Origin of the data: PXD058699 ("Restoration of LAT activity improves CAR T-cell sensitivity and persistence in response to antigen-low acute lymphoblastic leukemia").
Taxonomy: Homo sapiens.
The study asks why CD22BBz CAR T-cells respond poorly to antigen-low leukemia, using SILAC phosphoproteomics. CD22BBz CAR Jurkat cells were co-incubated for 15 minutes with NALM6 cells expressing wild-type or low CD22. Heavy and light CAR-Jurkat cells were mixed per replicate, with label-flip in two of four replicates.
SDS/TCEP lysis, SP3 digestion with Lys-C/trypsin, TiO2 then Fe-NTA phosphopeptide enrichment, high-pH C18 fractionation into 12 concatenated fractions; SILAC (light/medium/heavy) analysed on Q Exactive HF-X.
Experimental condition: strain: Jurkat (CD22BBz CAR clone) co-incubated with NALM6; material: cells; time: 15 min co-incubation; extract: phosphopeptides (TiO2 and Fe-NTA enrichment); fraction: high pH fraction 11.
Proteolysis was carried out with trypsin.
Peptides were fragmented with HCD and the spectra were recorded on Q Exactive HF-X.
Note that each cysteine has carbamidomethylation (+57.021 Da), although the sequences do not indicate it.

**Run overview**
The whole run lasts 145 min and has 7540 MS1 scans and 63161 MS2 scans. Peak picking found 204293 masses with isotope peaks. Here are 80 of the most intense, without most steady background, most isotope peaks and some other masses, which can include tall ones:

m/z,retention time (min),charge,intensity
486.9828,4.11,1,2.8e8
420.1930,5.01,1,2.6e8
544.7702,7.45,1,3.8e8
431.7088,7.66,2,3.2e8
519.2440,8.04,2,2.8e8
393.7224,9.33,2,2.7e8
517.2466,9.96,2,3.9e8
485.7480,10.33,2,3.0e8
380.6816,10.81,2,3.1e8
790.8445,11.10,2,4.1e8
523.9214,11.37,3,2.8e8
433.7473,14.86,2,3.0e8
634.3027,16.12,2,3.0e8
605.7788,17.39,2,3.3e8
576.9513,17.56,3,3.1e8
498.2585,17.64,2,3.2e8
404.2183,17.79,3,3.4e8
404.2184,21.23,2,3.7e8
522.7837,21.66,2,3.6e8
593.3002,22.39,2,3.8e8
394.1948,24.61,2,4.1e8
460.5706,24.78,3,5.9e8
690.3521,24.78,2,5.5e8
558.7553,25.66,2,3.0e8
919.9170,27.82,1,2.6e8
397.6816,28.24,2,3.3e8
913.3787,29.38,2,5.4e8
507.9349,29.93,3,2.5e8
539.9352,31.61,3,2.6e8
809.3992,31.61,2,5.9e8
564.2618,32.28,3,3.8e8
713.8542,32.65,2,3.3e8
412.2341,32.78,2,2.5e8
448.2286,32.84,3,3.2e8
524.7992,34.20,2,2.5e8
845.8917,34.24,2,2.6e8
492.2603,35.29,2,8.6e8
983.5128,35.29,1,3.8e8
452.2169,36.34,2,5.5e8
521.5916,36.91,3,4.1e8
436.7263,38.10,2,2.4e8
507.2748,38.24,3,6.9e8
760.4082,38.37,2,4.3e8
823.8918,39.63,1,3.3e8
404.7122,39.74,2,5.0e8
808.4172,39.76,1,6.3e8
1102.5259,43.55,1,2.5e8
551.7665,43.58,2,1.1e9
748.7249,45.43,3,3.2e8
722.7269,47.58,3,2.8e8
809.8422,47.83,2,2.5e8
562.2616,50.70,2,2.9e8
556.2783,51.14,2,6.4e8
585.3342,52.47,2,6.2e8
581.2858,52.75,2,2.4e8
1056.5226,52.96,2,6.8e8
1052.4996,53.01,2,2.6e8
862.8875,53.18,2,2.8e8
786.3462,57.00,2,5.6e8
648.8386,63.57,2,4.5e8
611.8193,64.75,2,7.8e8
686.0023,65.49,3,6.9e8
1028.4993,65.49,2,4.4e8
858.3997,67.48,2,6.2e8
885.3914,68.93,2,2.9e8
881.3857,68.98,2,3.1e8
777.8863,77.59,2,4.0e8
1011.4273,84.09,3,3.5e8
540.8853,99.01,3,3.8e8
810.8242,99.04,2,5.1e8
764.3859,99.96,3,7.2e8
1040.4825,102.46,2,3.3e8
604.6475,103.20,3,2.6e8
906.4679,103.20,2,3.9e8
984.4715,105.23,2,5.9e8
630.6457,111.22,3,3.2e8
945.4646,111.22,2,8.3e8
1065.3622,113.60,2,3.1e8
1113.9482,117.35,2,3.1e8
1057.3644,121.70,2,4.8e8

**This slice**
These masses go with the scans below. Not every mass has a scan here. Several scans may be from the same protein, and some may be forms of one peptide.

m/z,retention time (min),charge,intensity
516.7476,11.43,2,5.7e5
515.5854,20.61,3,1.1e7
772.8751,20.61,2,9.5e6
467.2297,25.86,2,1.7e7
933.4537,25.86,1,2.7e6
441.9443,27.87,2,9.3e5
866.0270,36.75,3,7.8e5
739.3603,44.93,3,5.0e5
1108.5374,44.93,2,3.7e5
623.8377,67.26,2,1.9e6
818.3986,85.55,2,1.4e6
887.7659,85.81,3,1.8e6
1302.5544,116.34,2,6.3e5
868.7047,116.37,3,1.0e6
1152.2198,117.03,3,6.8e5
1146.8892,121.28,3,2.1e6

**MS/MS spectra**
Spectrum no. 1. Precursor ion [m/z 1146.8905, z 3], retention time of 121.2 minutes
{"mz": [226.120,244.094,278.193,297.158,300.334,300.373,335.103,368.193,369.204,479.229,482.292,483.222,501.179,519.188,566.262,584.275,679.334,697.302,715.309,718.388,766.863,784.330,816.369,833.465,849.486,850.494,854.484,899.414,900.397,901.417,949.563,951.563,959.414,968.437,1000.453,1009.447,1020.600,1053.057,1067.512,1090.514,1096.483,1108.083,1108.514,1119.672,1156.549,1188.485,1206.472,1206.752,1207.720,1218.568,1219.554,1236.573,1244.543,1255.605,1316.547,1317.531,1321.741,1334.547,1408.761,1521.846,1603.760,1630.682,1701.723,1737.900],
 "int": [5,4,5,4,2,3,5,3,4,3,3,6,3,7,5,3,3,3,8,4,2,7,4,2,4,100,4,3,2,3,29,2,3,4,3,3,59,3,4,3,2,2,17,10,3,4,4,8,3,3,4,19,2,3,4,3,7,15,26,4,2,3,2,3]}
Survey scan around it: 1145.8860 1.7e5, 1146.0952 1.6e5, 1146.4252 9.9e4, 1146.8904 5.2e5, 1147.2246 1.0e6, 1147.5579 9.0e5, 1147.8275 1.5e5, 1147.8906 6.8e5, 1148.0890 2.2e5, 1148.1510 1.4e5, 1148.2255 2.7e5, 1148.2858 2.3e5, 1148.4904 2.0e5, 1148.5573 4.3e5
Rank 1: SCSPSPVS[Phospho]PQVQPQAADTISDSVAVPASLLGMR[Label:13C(6)] [0.99]
From: Anillin (ANLN, Q9NQW6)
Fragment matches: y8 = 850.494, y10 = 1020.600, y9 = 949.563, y14 = 1408.761, b12-H3PO4 = 1236.573, b11-H3PO4 = 1108.514, b12 = 1334.547, y11 = 1119.672, b7 = 715.309, b8-H3PO4 = 784.330, b5 = 519.188, int(PQAAD) = 483.222, int(PQ) = 226.120, b3 = 335.103, b11-H2O = 1188.485, y3 = 369.204, b12-H2O = 1316.547, y15 = 1521.846, int(PQA) = 297.158, int(PQAA) = 368.193, y21^2 = 1053.057, b5-H2O = 501.179, b7-H2O = 697.302, b12-NH3 = 1317.531, y4 = 482.292, b10-H3PO4 = 1009.447, b16 = 1701.723, y8-NH3 = 833.465, y22-H2O^2 = 1108.083, b16-H3PO4 = 1603.760

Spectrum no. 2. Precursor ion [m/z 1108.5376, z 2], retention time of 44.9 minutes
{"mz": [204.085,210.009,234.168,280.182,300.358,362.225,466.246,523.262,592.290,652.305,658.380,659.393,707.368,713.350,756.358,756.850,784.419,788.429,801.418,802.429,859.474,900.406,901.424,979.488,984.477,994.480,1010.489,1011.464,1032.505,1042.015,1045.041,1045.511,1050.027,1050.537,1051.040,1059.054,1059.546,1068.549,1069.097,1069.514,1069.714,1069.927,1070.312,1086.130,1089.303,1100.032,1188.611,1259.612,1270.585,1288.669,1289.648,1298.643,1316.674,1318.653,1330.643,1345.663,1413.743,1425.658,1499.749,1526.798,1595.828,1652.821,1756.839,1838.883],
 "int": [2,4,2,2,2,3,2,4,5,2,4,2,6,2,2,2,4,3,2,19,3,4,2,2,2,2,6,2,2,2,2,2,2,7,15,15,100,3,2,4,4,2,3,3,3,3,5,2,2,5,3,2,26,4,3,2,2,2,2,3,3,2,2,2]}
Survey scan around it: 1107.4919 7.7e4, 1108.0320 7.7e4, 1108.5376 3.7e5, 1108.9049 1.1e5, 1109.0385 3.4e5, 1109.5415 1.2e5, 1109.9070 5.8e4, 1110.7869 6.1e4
Rank 1: AR[Label:13C(6)]QPLSEASNQQPLS[Phospho]GGEEK[Label:2H(4)] [0.99]
From: Anillin (ANLN, Q9NQW6)
Fragment matches: prec-H3PO4^2 = 1059.546, b12 = 1316.674, y8-H3PO4 = 802.429, b13^2 = 707.368, b11 = 1188.611, a12 = 1288.669, y6-H3PO4 = 592.290, y8 = 900.406, y5 = 523.262, b15-H3PO4 = 1595.828, b8 = 859.474, b7 = 788.429, b14 = 1526.798, b3 = 362.225, y13-H3PO4 = 1330.643, prec-NH3^2 = 1100.032, b18-H3PO4 = 1838.883, y12-H3PO4 = 1259.612, b6 = 659.393, b2 = 234.168, b13 = 1413.743, b16-H3PO4 = 1652.821, y4 = 466.246, b12-H2O = 1298.643, b19-H3PO4^2 = 984.477, y2 = 280.182, y17-H3PO4 = 1756.839, y11 = 1270.585

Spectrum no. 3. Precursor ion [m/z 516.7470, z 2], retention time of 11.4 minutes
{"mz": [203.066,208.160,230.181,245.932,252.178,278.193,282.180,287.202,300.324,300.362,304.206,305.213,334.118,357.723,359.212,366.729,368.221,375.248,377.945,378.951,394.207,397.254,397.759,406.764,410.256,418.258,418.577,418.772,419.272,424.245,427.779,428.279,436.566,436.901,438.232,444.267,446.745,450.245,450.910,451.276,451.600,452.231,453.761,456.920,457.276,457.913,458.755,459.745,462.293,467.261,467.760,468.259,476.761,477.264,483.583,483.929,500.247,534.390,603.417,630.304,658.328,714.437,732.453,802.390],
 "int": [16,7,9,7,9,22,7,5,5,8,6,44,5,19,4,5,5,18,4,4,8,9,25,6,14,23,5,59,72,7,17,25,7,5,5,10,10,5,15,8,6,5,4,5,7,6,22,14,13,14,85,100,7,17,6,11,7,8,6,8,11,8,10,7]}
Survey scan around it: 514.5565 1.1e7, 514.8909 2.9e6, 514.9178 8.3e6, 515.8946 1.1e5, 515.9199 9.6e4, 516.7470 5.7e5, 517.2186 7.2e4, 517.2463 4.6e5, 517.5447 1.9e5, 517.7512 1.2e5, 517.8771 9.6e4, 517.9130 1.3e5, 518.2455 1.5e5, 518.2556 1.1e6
Rank 1: SDES[Phospho]PK[Label:2H(4)]PGK[Label:2H(4)] [0.85]; alternatively other [0.15]
From: Anillin (ANLN, Q9NQW6)
Fragment matches: prec-H3PO4^2 M+1 = 468.259, prec-H3PO4^2 = 467.760, y3 = 305.213, b2 = 203.066, y7-H3PO4 = 732.453, b6-H3PO4 = 630.304, y5 = 534.390, y8-H3PO4^2 = 424.245, y2 = 208.160, y6-H3PO4 = 603.417, y3-H2O = 287.202, y7-H3PO4^2 = 366.729

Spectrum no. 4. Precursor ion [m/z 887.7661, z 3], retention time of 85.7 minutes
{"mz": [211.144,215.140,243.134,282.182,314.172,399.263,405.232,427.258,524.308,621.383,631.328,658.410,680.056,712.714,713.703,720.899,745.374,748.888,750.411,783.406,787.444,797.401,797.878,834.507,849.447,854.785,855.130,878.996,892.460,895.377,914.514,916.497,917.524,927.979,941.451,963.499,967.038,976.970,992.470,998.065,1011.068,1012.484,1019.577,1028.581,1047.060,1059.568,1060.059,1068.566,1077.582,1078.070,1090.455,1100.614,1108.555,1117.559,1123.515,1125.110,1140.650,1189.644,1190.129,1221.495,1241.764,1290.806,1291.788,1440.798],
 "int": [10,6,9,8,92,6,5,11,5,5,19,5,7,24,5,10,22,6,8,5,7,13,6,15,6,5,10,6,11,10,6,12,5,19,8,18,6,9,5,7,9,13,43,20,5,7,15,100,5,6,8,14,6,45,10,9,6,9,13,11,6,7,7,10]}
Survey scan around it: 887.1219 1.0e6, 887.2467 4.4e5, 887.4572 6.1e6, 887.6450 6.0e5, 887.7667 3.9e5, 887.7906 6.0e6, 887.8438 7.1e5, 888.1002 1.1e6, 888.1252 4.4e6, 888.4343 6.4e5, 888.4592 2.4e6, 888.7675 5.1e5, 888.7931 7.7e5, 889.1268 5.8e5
Rank 1: R[Label:13C(6)]QES[Phospho]SSSLEMPSGVALEEGAHVLR[Label:13C(6)] [0.25]; alternatively R[Label:13C(6)]QESS[Phospho]SSLEMPSGVALEEGAHVLR[Label:13C(6)] [0.25]; alternatively R[Label:13C(6)]QESSS[Phospho]SLEMPSGVALEEGAHVLR[Label:13C(6)] [0.20]; alternatively R[Label:13C(6)]QESSSS[Phospho]LEMPSGVALEEGAHVLR[Label:13C(6)] [0.15]
From: Trafficking protein particle complex subunit 10 (TRAPPC10, P48553)
Fragment matches (first sequence): y10 = 1100.614, y8 = 916.497, b10 = 1221.495, y14 = 1440.798, b10-H3PO4 = 1123.515, y14^2 = 720.899, b9 = 1090.455, y7 = 787.444, y6 = 658.410, b9-H3PO4 = 992.470

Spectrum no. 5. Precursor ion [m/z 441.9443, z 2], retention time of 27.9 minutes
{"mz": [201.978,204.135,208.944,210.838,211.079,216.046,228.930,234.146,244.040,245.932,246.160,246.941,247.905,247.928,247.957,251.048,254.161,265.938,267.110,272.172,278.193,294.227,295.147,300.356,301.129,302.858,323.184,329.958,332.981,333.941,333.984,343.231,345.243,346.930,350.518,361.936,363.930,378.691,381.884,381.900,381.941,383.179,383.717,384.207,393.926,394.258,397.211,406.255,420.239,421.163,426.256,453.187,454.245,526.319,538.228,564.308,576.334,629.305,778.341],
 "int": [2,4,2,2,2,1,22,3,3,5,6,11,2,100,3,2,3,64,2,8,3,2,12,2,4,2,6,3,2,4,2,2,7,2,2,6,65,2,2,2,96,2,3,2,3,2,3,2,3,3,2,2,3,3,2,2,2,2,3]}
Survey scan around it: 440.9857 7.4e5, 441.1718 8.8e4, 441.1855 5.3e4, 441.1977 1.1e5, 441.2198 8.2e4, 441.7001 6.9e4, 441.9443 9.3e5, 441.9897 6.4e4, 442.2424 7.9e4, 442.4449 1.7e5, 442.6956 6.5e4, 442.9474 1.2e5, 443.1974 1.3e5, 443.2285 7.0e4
Rank 1: no reliable match

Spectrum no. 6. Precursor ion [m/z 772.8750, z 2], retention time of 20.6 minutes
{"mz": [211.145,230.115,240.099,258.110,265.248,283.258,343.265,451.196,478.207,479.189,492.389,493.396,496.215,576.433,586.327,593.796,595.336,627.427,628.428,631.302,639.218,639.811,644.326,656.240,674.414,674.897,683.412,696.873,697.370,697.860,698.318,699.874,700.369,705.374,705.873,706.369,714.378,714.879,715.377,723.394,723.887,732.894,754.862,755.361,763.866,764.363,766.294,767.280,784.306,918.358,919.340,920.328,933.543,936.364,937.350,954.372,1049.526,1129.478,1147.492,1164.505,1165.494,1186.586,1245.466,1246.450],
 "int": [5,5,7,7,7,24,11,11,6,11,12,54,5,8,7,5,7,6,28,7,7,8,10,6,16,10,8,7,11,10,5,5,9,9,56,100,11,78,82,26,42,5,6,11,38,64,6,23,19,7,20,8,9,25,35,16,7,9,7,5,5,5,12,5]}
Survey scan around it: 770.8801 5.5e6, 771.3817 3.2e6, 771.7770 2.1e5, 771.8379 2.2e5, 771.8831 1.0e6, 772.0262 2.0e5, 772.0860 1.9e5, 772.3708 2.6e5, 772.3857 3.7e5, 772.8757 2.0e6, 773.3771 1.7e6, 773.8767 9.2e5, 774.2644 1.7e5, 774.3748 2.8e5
Rank 1: QETHCQST[Phospho]PLK[Label:2H(4)]K[Label:2H(4)] [0.95]; alternatively QETHCQS[Phospho]TPLK[Label:2H(4)]K[Label:2H(4)] [0.05]
From: Anillin (ANLN, Q9NQW6)
Fragment matches (first sequence): prec-NH3^2 = 764.363, y4 = 493.396, prec-H3PO4^2 = 723.887, prec-H2O^2 = 763.866, y2 = 283.258, b6-NH3 = 767.280, b6 = 784.306, y5 = 674.414, b8-H3PO4 = 954.372, b10-NH3 = 1245.466, b4-NH3 = 479.189, int(PLK[Label:2H(4)]) = 343.265, y10^2 = 644.326, y5-H3PO4 = 576.433, b5-NH3 = 639.218, y8 = 1049.526, b2-H2O = 240.099, b2 = 258.110, y2-H2O = 265.248, y10-H3PO4^2 = 595.336, b6-H2O = 766.294, b4-H2O = 478.207, b5 = 656.240, y9 = 1186.586, b4 = 496.215, b10-H3PO4 = 1164.505, y9^2 = 593.796, a2 = 230.115

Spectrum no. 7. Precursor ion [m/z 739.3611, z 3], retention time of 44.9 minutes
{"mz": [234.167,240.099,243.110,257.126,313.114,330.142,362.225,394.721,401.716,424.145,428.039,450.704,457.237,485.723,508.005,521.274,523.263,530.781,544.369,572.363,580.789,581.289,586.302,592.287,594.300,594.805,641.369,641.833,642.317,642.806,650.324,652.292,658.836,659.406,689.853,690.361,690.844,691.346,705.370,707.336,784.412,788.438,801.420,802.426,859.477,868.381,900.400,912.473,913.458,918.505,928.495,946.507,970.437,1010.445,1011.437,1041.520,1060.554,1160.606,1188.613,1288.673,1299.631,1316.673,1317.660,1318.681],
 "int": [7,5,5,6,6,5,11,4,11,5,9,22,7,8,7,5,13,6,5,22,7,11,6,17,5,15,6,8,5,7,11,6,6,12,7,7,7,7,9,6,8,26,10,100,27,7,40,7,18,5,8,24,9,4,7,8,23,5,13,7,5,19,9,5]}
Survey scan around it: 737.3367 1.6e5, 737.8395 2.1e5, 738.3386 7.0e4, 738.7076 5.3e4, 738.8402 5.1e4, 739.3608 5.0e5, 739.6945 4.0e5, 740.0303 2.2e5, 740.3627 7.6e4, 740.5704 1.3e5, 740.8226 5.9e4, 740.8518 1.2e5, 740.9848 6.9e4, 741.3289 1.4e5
Same neutral mass as scan 2, at another charge and at about the same time. Recurring here: that scan's b3, b6, b7, b8, b11, b12, y5 and y8.
Rank 1: AR[Label:13C(6)]QPLSEASNQQPLS[Phospho]GGEEK[Label:2H(4)] [0.99]
From: Anillin (ANLN, Q9NQW6)
Fragment matches: y8-H3PO4 = 802.426, y8 = 900.400, b8 = 859.477, b7 = 788.438, b9 = 946.507, b10 = 1060.554, y8^2 = 450.704, b5 = 572.363, b12 = 1316.673, y6-H3PO4 = 592.287, b11^2 = 594.805, b11 = 1188.613, y5 = 523.263, b6 = 659.406, b3 = 362.225, b12-NH3^2 = 650.324, y8-H3PO4^2 = 401.716, y7-H3PO4 = 705.370, b9-H2O = 928.495, y9-NH3 = 1011.437, a12 = 1288.673, b2 = 234.167, int(QQ) = 257.126, b12^2 = 658.836, b10^2 = 530.781, b11-NH3^2 = 586.302, int(SNQ) = 330.142, int(NQ) = 243.110, b12-NH3 = 1299.631, a5 = 544.369, b7^2 = 394.721, y9-H2O = 1010.445

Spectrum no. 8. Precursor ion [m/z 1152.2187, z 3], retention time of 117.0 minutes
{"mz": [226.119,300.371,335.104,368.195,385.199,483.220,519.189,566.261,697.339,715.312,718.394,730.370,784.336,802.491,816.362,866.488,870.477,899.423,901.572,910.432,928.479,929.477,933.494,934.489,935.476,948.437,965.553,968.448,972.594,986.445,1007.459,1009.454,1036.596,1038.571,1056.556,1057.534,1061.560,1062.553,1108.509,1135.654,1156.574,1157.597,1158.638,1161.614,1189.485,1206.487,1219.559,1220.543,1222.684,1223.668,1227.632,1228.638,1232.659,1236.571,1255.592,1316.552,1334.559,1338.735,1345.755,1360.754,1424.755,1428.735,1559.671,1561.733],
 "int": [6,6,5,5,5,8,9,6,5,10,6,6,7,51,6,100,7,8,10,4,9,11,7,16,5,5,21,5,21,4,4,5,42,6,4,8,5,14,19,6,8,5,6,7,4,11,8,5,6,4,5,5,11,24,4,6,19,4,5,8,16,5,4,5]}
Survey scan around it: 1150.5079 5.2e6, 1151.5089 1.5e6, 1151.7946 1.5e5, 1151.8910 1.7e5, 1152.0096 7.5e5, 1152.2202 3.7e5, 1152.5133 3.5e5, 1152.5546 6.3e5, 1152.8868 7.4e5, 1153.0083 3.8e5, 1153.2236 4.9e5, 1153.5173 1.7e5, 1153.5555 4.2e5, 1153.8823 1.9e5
Against scan 1, the neutral mass is about 15.98 Da heavier. Recurring here: that scan's b3, b5, b7 and b12. Moved by the same mass: that scan's y3 to 385.199, y8 to 866.488, y9 to 965.553, y10 to 1036.596, y11 to 1135.654.
Rank 1: SCSPSPVS[Phospho]PQVQPQAADTISDSVAVPASLLGM[Oxidation]R[Label:13C(6)] [0.90]
From: Anillin (ANLN, Q9NQW6)
Fragment matches: y8 = 866.488, y8-CH4SO = 802.491, y10 = 1036.596, b12-H3PO4 = 1236.571, y10-CH4SO = 972.594, y9 = 965.553, b12 = 1334.559, b11-H3PO4 = 1108.509, y14 = 1424.755, b11 = 1206.487, b7 = 715.312, b5 = 519.189, int(PQAAD) = 483.220, y14-CH4SO = 1360.754, b8-H3PO4 = 784.336, b12-H2O = 1316.552, int(PQ) = 226.119, y11 = 1135.654, y12 = 1222.684, y3 = 385.199, b10-H3PO4 = 1009.454, b3 = 335.104, int(PQAA) = 368.195, b14 = 1559.671

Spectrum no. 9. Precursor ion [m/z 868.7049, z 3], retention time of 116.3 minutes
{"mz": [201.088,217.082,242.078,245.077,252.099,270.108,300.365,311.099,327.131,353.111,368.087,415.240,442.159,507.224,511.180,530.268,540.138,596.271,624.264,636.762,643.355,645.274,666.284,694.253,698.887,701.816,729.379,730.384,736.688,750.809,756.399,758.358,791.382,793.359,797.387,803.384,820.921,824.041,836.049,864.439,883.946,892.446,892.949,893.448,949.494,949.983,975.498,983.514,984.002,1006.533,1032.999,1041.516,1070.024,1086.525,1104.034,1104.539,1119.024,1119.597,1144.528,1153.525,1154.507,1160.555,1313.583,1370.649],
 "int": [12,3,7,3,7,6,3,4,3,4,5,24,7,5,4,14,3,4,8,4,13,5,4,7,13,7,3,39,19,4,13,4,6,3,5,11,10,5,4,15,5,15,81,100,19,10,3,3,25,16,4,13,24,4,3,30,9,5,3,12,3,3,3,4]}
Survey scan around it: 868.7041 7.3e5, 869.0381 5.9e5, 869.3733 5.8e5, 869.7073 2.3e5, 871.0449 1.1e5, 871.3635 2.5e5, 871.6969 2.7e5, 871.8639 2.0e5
Rank 1: AES[Phospho]GDS[Phospho]LGSEDR[Label:13C(6)]DLLYSIDAYR[Label:13C(6)] [0.99]
From: Anillin (ANLN, Q9NQW6)
Fragment matches: y7 = 893.448, y15^2 = 892.949, y6 = 730.384, y17-H3PO4^2 = 984.002, y19-H3PO4^2 = 1070.024, y3 = 415.240, y16^2 = 949.494, y8 = 1006.533, y14^2 = 864.439, y4 = 530.268, y11^2 = 698.887, y18-H3PO4^2 = 1041.516, y5 = 643.355, y12^2 = 756.399, b2 = 201.088, y20-H3PO4^2 = 1153.525, y13^2 = 820.921, y19^2 = 1119.024, b5-H3PO4 = 442.159, b3-H3PO4 = 270.108, y15-H2O^2 = 883.946, b3 = 368.087, b14-H3PO4^2 = 750.809, prec-H3PO4^3 = 836.049, y17^2 = 1032.999, b5 = 540.138, b4-H3PO4 = 327.131, int(SE) = 217.082, int(ED) = 245.077

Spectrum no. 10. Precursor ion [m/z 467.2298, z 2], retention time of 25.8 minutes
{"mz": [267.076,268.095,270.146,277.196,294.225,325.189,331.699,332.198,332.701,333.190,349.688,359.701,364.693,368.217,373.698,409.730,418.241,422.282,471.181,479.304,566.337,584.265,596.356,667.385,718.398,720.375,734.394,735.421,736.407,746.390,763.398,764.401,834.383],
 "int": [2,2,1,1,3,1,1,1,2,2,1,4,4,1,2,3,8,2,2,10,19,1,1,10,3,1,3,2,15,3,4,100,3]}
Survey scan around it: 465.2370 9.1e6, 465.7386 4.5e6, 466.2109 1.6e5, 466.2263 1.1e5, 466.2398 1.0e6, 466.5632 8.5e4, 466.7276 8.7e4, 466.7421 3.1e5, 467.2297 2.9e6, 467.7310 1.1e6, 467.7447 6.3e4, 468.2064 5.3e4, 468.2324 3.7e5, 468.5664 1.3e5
Rank 1: VS[Phospho]TSGQIR[Label:13C(6)] [0.99]
From: Diacylglycerol kinase eta (DGKH, Q86XP1) (or a close relative)
Fragment matches: y5 = 566.337, y7-H3PO4 = 736.407, y6 = 667.385, y4 = 479.304, prec-H3PO4^2 = 418.241, y7 = 834.383, y2 = 294.225, b2 = 267.076, y3 = 422.282, y2-NH3 = 277.196, y6-H2O^2 = 325.189, b3-H3PO4 = 270.146

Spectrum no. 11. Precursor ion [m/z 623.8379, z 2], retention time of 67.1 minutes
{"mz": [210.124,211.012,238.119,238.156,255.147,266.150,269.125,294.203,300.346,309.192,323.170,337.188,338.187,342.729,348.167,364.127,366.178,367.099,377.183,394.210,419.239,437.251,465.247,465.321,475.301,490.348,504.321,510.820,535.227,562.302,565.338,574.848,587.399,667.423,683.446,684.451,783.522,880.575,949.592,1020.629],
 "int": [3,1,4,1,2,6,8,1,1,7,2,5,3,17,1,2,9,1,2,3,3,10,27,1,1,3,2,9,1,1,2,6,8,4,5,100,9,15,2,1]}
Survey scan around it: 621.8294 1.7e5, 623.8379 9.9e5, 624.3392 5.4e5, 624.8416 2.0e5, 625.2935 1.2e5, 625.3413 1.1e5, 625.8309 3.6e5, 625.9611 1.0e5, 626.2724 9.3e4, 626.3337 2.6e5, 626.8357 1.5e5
Rank 1: GAAS[Phospho]PVPPPLVR[Label:13C(6)] [0.99]
From: Dual specificity phosphatase 28 (DUSP28, Q4G0W2)
Fragment matches: y6 = 684.451, b6-H3PO4 = 465.247, y6^2 = 342.729, y8 = 880.575, b5-H3PO4 = 366.178, y10-H3PO4^2 = 510.820, y7 = 783.522, y5 = 587.399, b4-H3PO4 = 269.125, prec-H3PO4^2 = 574.848, y6-NH3 = 667.423, y4 = 490.348, y9-H3PO4 = 949.592, int(S[Phospho]PV) = 364.127, int(PPPLV) = 504.321, y9-H3PO4^2 = 475.301, b4 = 367.099, b7-H3PO4 = 562.302, y10-H3PO4 = 1020.629

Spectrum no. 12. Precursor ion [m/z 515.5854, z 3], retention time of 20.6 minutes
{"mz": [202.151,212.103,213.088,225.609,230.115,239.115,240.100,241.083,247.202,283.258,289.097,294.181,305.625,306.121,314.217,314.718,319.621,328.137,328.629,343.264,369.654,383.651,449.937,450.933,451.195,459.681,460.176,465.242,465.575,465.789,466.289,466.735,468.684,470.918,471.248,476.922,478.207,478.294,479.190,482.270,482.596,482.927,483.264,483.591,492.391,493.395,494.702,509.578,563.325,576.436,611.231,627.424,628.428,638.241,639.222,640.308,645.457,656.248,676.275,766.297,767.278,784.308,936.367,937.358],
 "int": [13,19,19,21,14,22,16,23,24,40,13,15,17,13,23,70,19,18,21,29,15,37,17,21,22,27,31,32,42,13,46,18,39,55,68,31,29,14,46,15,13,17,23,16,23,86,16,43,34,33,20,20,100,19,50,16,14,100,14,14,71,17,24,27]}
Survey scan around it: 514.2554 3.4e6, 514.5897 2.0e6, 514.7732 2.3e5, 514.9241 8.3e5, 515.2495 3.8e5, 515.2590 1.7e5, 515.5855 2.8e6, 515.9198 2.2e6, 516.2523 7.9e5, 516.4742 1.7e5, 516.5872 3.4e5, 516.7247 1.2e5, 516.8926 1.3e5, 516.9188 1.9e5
The same neutral mass as scan 6, at another charge and at about the same time. Shared peaks include scan 6's b5, b6, y2 and y4.
Rank 1: QETHCQST[Phospho]PLK[Label:2H(4)]K[Label:2H(4)] [0.50]; alternatively QETHCQS[Phospho]TPLK[Label:2H(4)]K[Label:2H(4)] [0.10]; alternatively other [0.40]
From: Anillin (ANLN, Q9NQW6), if the peptide is right
Fragment matches (first sequence): b5 = 656.248, y4 = 493.395, b6-NH3 = 767.278, b5-NH3 = 639.222, b4-NH3 = 479.190, prec-H2O^3 = 509.578, y2 = 283.258, b6-H2O^2 = 383.651, y5-H3PO4 = 576.436, int(PLK[Label:2H(4)]) = 343.264, b4-H2O = 478.207, y4^2 = 247.202, prec-H3PO4^3 M+1 = 483.264, b2-NH3 = 241.083, b5^2 = 328.629, b5-H2O = 638.241, b5-H2O^2 = 319.621, prec-H3PO4^3 = 482.927, b6 = 784.308, b2-H2O = 240.100, b6-H2O = 766.297, a2 = 230.115

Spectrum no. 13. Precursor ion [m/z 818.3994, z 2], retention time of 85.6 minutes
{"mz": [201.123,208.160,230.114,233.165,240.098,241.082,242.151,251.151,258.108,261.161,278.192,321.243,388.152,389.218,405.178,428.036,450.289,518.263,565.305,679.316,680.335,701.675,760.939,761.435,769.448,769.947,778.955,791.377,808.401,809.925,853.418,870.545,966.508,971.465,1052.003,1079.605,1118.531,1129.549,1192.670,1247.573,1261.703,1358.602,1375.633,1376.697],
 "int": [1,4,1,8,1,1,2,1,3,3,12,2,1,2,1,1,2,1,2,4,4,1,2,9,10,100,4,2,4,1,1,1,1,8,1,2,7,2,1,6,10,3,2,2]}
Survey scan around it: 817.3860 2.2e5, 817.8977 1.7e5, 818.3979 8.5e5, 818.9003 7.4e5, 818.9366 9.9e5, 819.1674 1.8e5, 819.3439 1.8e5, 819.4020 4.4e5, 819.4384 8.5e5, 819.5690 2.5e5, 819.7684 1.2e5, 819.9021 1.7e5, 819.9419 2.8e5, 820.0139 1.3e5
Rank 1: FLQEFYQDDELGK[Label:2H(4)] [0.99]
From: DNA replication licensing factor MCM7 (MCM7, P33993)
Fragment matches: a2 = 233.165, y8 = 971.465, y9 = 1118.531, y10 = 1247.573, y6 = 680.335, y7 = 808.401, y11-H2O^2 = 679.316, y2 = 208.160, b2 = 261.161, y11-NH3 = 1358.602, y7-NH3 = 791.377, y5 = 565.305, b3 = 389.218, y3 = 321.243, y11 = 1375.633, y4 = 450.289, int(QEF) = 405.178, b4 = 518.263

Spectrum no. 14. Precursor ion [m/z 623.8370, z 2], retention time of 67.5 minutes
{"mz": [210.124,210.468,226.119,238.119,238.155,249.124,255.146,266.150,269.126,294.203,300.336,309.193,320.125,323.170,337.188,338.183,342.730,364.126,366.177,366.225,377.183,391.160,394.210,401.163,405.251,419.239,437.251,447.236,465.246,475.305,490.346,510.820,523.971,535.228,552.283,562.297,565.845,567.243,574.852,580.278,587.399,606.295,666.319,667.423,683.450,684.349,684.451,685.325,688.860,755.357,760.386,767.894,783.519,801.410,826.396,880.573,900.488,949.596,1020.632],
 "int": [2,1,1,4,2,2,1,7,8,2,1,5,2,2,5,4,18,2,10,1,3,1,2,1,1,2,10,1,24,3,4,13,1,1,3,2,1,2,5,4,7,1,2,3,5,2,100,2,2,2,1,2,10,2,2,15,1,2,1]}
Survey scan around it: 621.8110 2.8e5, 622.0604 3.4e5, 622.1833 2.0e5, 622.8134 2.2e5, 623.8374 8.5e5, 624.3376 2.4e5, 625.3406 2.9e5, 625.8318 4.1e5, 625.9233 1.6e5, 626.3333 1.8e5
Same precursor as scan 11 and at about the same time. The peaks in common include scan 11's y4, y5, y6, y6^2, y7 and y8.
Rank 1: GAAS[Phospho]PVPPPLVR[Label:13C(6)] [0.99]
From: Dual specificity phosphatase 28 (DUSP28, Q4G0W2)
Fragment matches: y6 = 684.451, b6-H3PO4 = 465.246, y6^2 = 342.730, y8 = 880.573, y10-H3PO4^2 = 510.820, b5-H3PO4 = 366.177, y7 = 783.519, b4-H3PO4 = 269.126, y5 = 587.399, prec-H3PO4^2 = 574.852, y4 = 490.346, y6-NH3 = 667.423, y9-H3PO4^2 = 475.305, y9-H3PO4 = 949.596, int(S[Phospho]PV) = 364.126, b7-H3PO4 = 562.297, y10-H3PO4 = 1020.632, int(PPPL) = 405.251

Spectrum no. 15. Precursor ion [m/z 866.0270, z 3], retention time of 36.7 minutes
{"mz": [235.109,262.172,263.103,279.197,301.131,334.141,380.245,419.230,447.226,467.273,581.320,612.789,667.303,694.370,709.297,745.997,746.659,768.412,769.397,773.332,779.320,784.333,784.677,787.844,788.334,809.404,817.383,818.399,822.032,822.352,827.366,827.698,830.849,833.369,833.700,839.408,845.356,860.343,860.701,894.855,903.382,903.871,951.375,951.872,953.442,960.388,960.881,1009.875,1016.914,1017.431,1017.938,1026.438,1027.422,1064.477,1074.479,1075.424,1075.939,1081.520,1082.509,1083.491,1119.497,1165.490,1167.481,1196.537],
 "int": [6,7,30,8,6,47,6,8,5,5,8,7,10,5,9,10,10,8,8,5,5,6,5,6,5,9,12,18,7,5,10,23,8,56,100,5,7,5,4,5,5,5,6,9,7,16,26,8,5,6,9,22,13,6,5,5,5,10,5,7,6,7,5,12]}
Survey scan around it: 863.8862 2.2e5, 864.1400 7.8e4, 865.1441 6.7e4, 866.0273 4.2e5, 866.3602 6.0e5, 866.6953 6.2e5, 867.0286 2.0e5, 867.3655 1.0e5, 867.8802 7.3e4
Rank 1: FDALK[Label:2H(4)]DDDS[Phospho]GDHDQNEENSTQK[Label:2H(4)] [0.99]
From: Eukaryotic translation initiation factor 4E type 2 (EIF4E2, O60573)
Fragment matches: prec-H3PO4^3 M+1 = 833.700, prec-H3PO4^3 = 833.369, b3 = 334.141, b2 = 263.103, y17-H3PO4^2 M+1 = 960.881, y18-H3PO4^2 = 1026.438, y17-H3PO4^2 = 960.388, y10 = 1196.537, y9 = 1081.520, y11^2 = 667.303, b7 = 809.404, b13-H3PO4^2 = 709.297, y2 = 279.197, y5 = 581.320, a4 = 419.230, y8 = 953.442, b11-H3PO4 = 1165.490, y2-NH3 = 262.172, y15-H3PO4^2 = 845.356, y3 = 380.245, y9-NH3 = 1064.477, a2 = 235.109, y14-H3PO4^2 = 787.844, y4 = 467.273, b4 = 447.226, y20^2 = 1167.481, b6 = 694.370, y7 = 839.408, prec-NH3^3 = 860.343, b14-H3PO4^2 = 773.332, y18^2 = 1075.424

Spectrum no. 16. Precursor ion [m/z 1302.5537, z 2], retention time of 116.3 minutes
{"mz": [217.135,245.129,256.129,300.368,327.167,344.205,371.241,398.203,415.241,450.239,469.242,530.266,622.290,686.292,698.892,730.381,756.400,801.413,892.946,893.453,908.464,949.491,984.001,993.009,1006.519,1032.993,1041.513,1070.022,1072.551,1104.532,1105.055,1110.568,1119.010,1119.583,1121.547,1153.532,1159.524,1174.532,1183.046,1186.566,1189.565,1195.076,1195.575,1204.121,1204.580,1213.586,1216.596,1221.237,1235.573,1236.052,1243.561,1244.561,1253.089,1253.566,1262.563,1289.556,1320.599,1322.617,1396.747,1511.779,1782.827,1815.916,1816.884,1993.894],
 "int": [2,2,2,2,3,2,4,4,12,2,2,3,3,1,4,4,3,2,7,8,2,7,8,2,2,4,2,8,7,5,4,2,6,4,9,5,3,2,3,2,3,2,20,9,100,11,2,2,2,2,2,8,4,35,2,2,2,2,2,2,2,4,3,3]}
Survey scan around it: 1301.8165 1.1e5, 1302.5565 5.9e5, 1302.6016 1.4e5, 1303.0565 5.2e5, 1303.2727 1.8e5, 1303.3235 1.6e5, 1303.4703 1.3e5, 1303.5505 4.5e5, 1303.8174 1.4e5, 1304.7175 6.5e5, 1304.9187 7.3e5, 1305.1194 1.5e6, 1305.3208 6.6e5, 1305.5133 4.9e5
The same neutral mass as scan 9, at another charge and at about the same time. The peaks in common include that scan's y7, y8, y11^2, y12^2, y15^2, y16^2, y17^2 and y19^2.
Rank 1: AES[Phospho]GDS[Phospho]LGSEDR[Label:13C(6)]DLLYSIDAYR[Label:13C(6)] [0.98]
From: Anillin (ANLN, Q9NQW6)
Fragment matches: prec-H3PO4^2 = 1253.566, y3 = 415.241, y17-H3PO4^2 = 984.001, y19-H3PO4^2 = 1070.022, y7 = 893.453, y16^2 = 949.491, y15^2 = 892.946, y19^2 = 1119.010, y20-H3PO4^2 = 1153.532, y11^2 = 698.892, y17^2 = 1032.993, y6 = 730.381, y4 = 530.266, y12^2 = 756.400, y11 = 1396.747, y8 = 1006.519, y18-H3PO4^2 = 1041.513, y12 = 1511.779, y2 = 344.205

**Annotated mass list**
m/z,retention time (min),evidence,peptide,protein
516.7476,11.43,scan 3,SDES[Phospho]PK[Label:2H(4)]PGK[Label:2H(4)],ANLN
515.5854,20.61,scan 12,QETHCQST[Phospho]PLK[Label:2H(4)]K[Label:2H(4)] (uncertain),"ANLN, if the peptide is right"
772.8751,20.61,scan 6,QETHCQST[Phospho]PLK[Label:2H(4)]K[Label:2H(4)] (site uncertain),ANLN
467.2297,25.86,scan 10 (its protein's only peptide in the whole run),VS[Phospho]TSGQIR[Label:13C(6)],DGKH (or a close relative) (rests on one peptide)
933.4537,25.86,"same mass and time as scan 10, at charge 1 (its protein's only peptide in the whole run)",VS[Phospho]TSGQIR[Label:13C(6)],DGKH (or a close relative) (rests on one peptide)
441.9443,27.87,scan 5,not assigned,-
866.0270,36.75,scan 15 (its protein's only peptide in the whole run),FDALK[Label:2H(4)]DDDS[Phospho]GDHDQNEENSTQK[Label:2H(4)],EIF4E2 (rests on one peptide)
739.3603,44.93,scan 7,AR[Label:13C(6)]QPLSEASNQQPLS[Phospho]GGEEK[Label:2H(4)],ANLN
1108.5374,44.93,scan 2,AR[Label:13C(6)]QPLSEASNQQPLS[Phospho]GGEEK[Label:2H(4)],ANLN
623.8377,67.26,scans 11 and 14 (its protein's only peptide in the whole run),GAAS[Phospho]PVPPPLVR[Label:13C(6)],DUSP28 (rests on one peptide)
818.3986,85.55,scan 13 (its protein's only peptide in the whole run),FLQEFYQDDELGK[Label:2H(4)],MCM7 (rests on one peptide)
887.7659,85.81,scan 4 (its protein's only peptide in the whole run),R[Label:13C(6)]QES[Phospho]SSSLEMPSGVALEEGAHVLR[Label:13C(6)] (site uncertain),TRAPPC10 (rests on one peptide)
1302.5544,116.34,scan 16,AES[Phospho]GDS[Phospho]LGSEDR[Label:13C(6)]DLLYSIDAYR[Label:13C(6)],ANLN
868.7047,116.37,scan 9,AES[Phospho]GDS[Phospho]LGSEDR[Label:13C(6)]DLLYSIDAYR[Label:13C(6)],ANLN
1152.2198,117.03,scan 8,SCSPSPVS[Phospho]PQVQPQAADTISDSVAVPASLLGM[Oxidation]R[Label:13C(6)],ANLN
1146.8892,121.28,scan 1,SCSPSPVS[Phospho]PQVQPQAADTISDSVAVPASLLGMR[Label:13C(6)],ANLN

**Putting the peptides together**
- Scans 1, 2, 3, 6, 7, 8, 9 and 16: 5 peptides of Anillin (ANLN, Q9NQW6). These scans cover residues 40-59, 95-127, 465-476, 639-647 and 656-677 of its 1124 residues. Scan 12 may belong here too.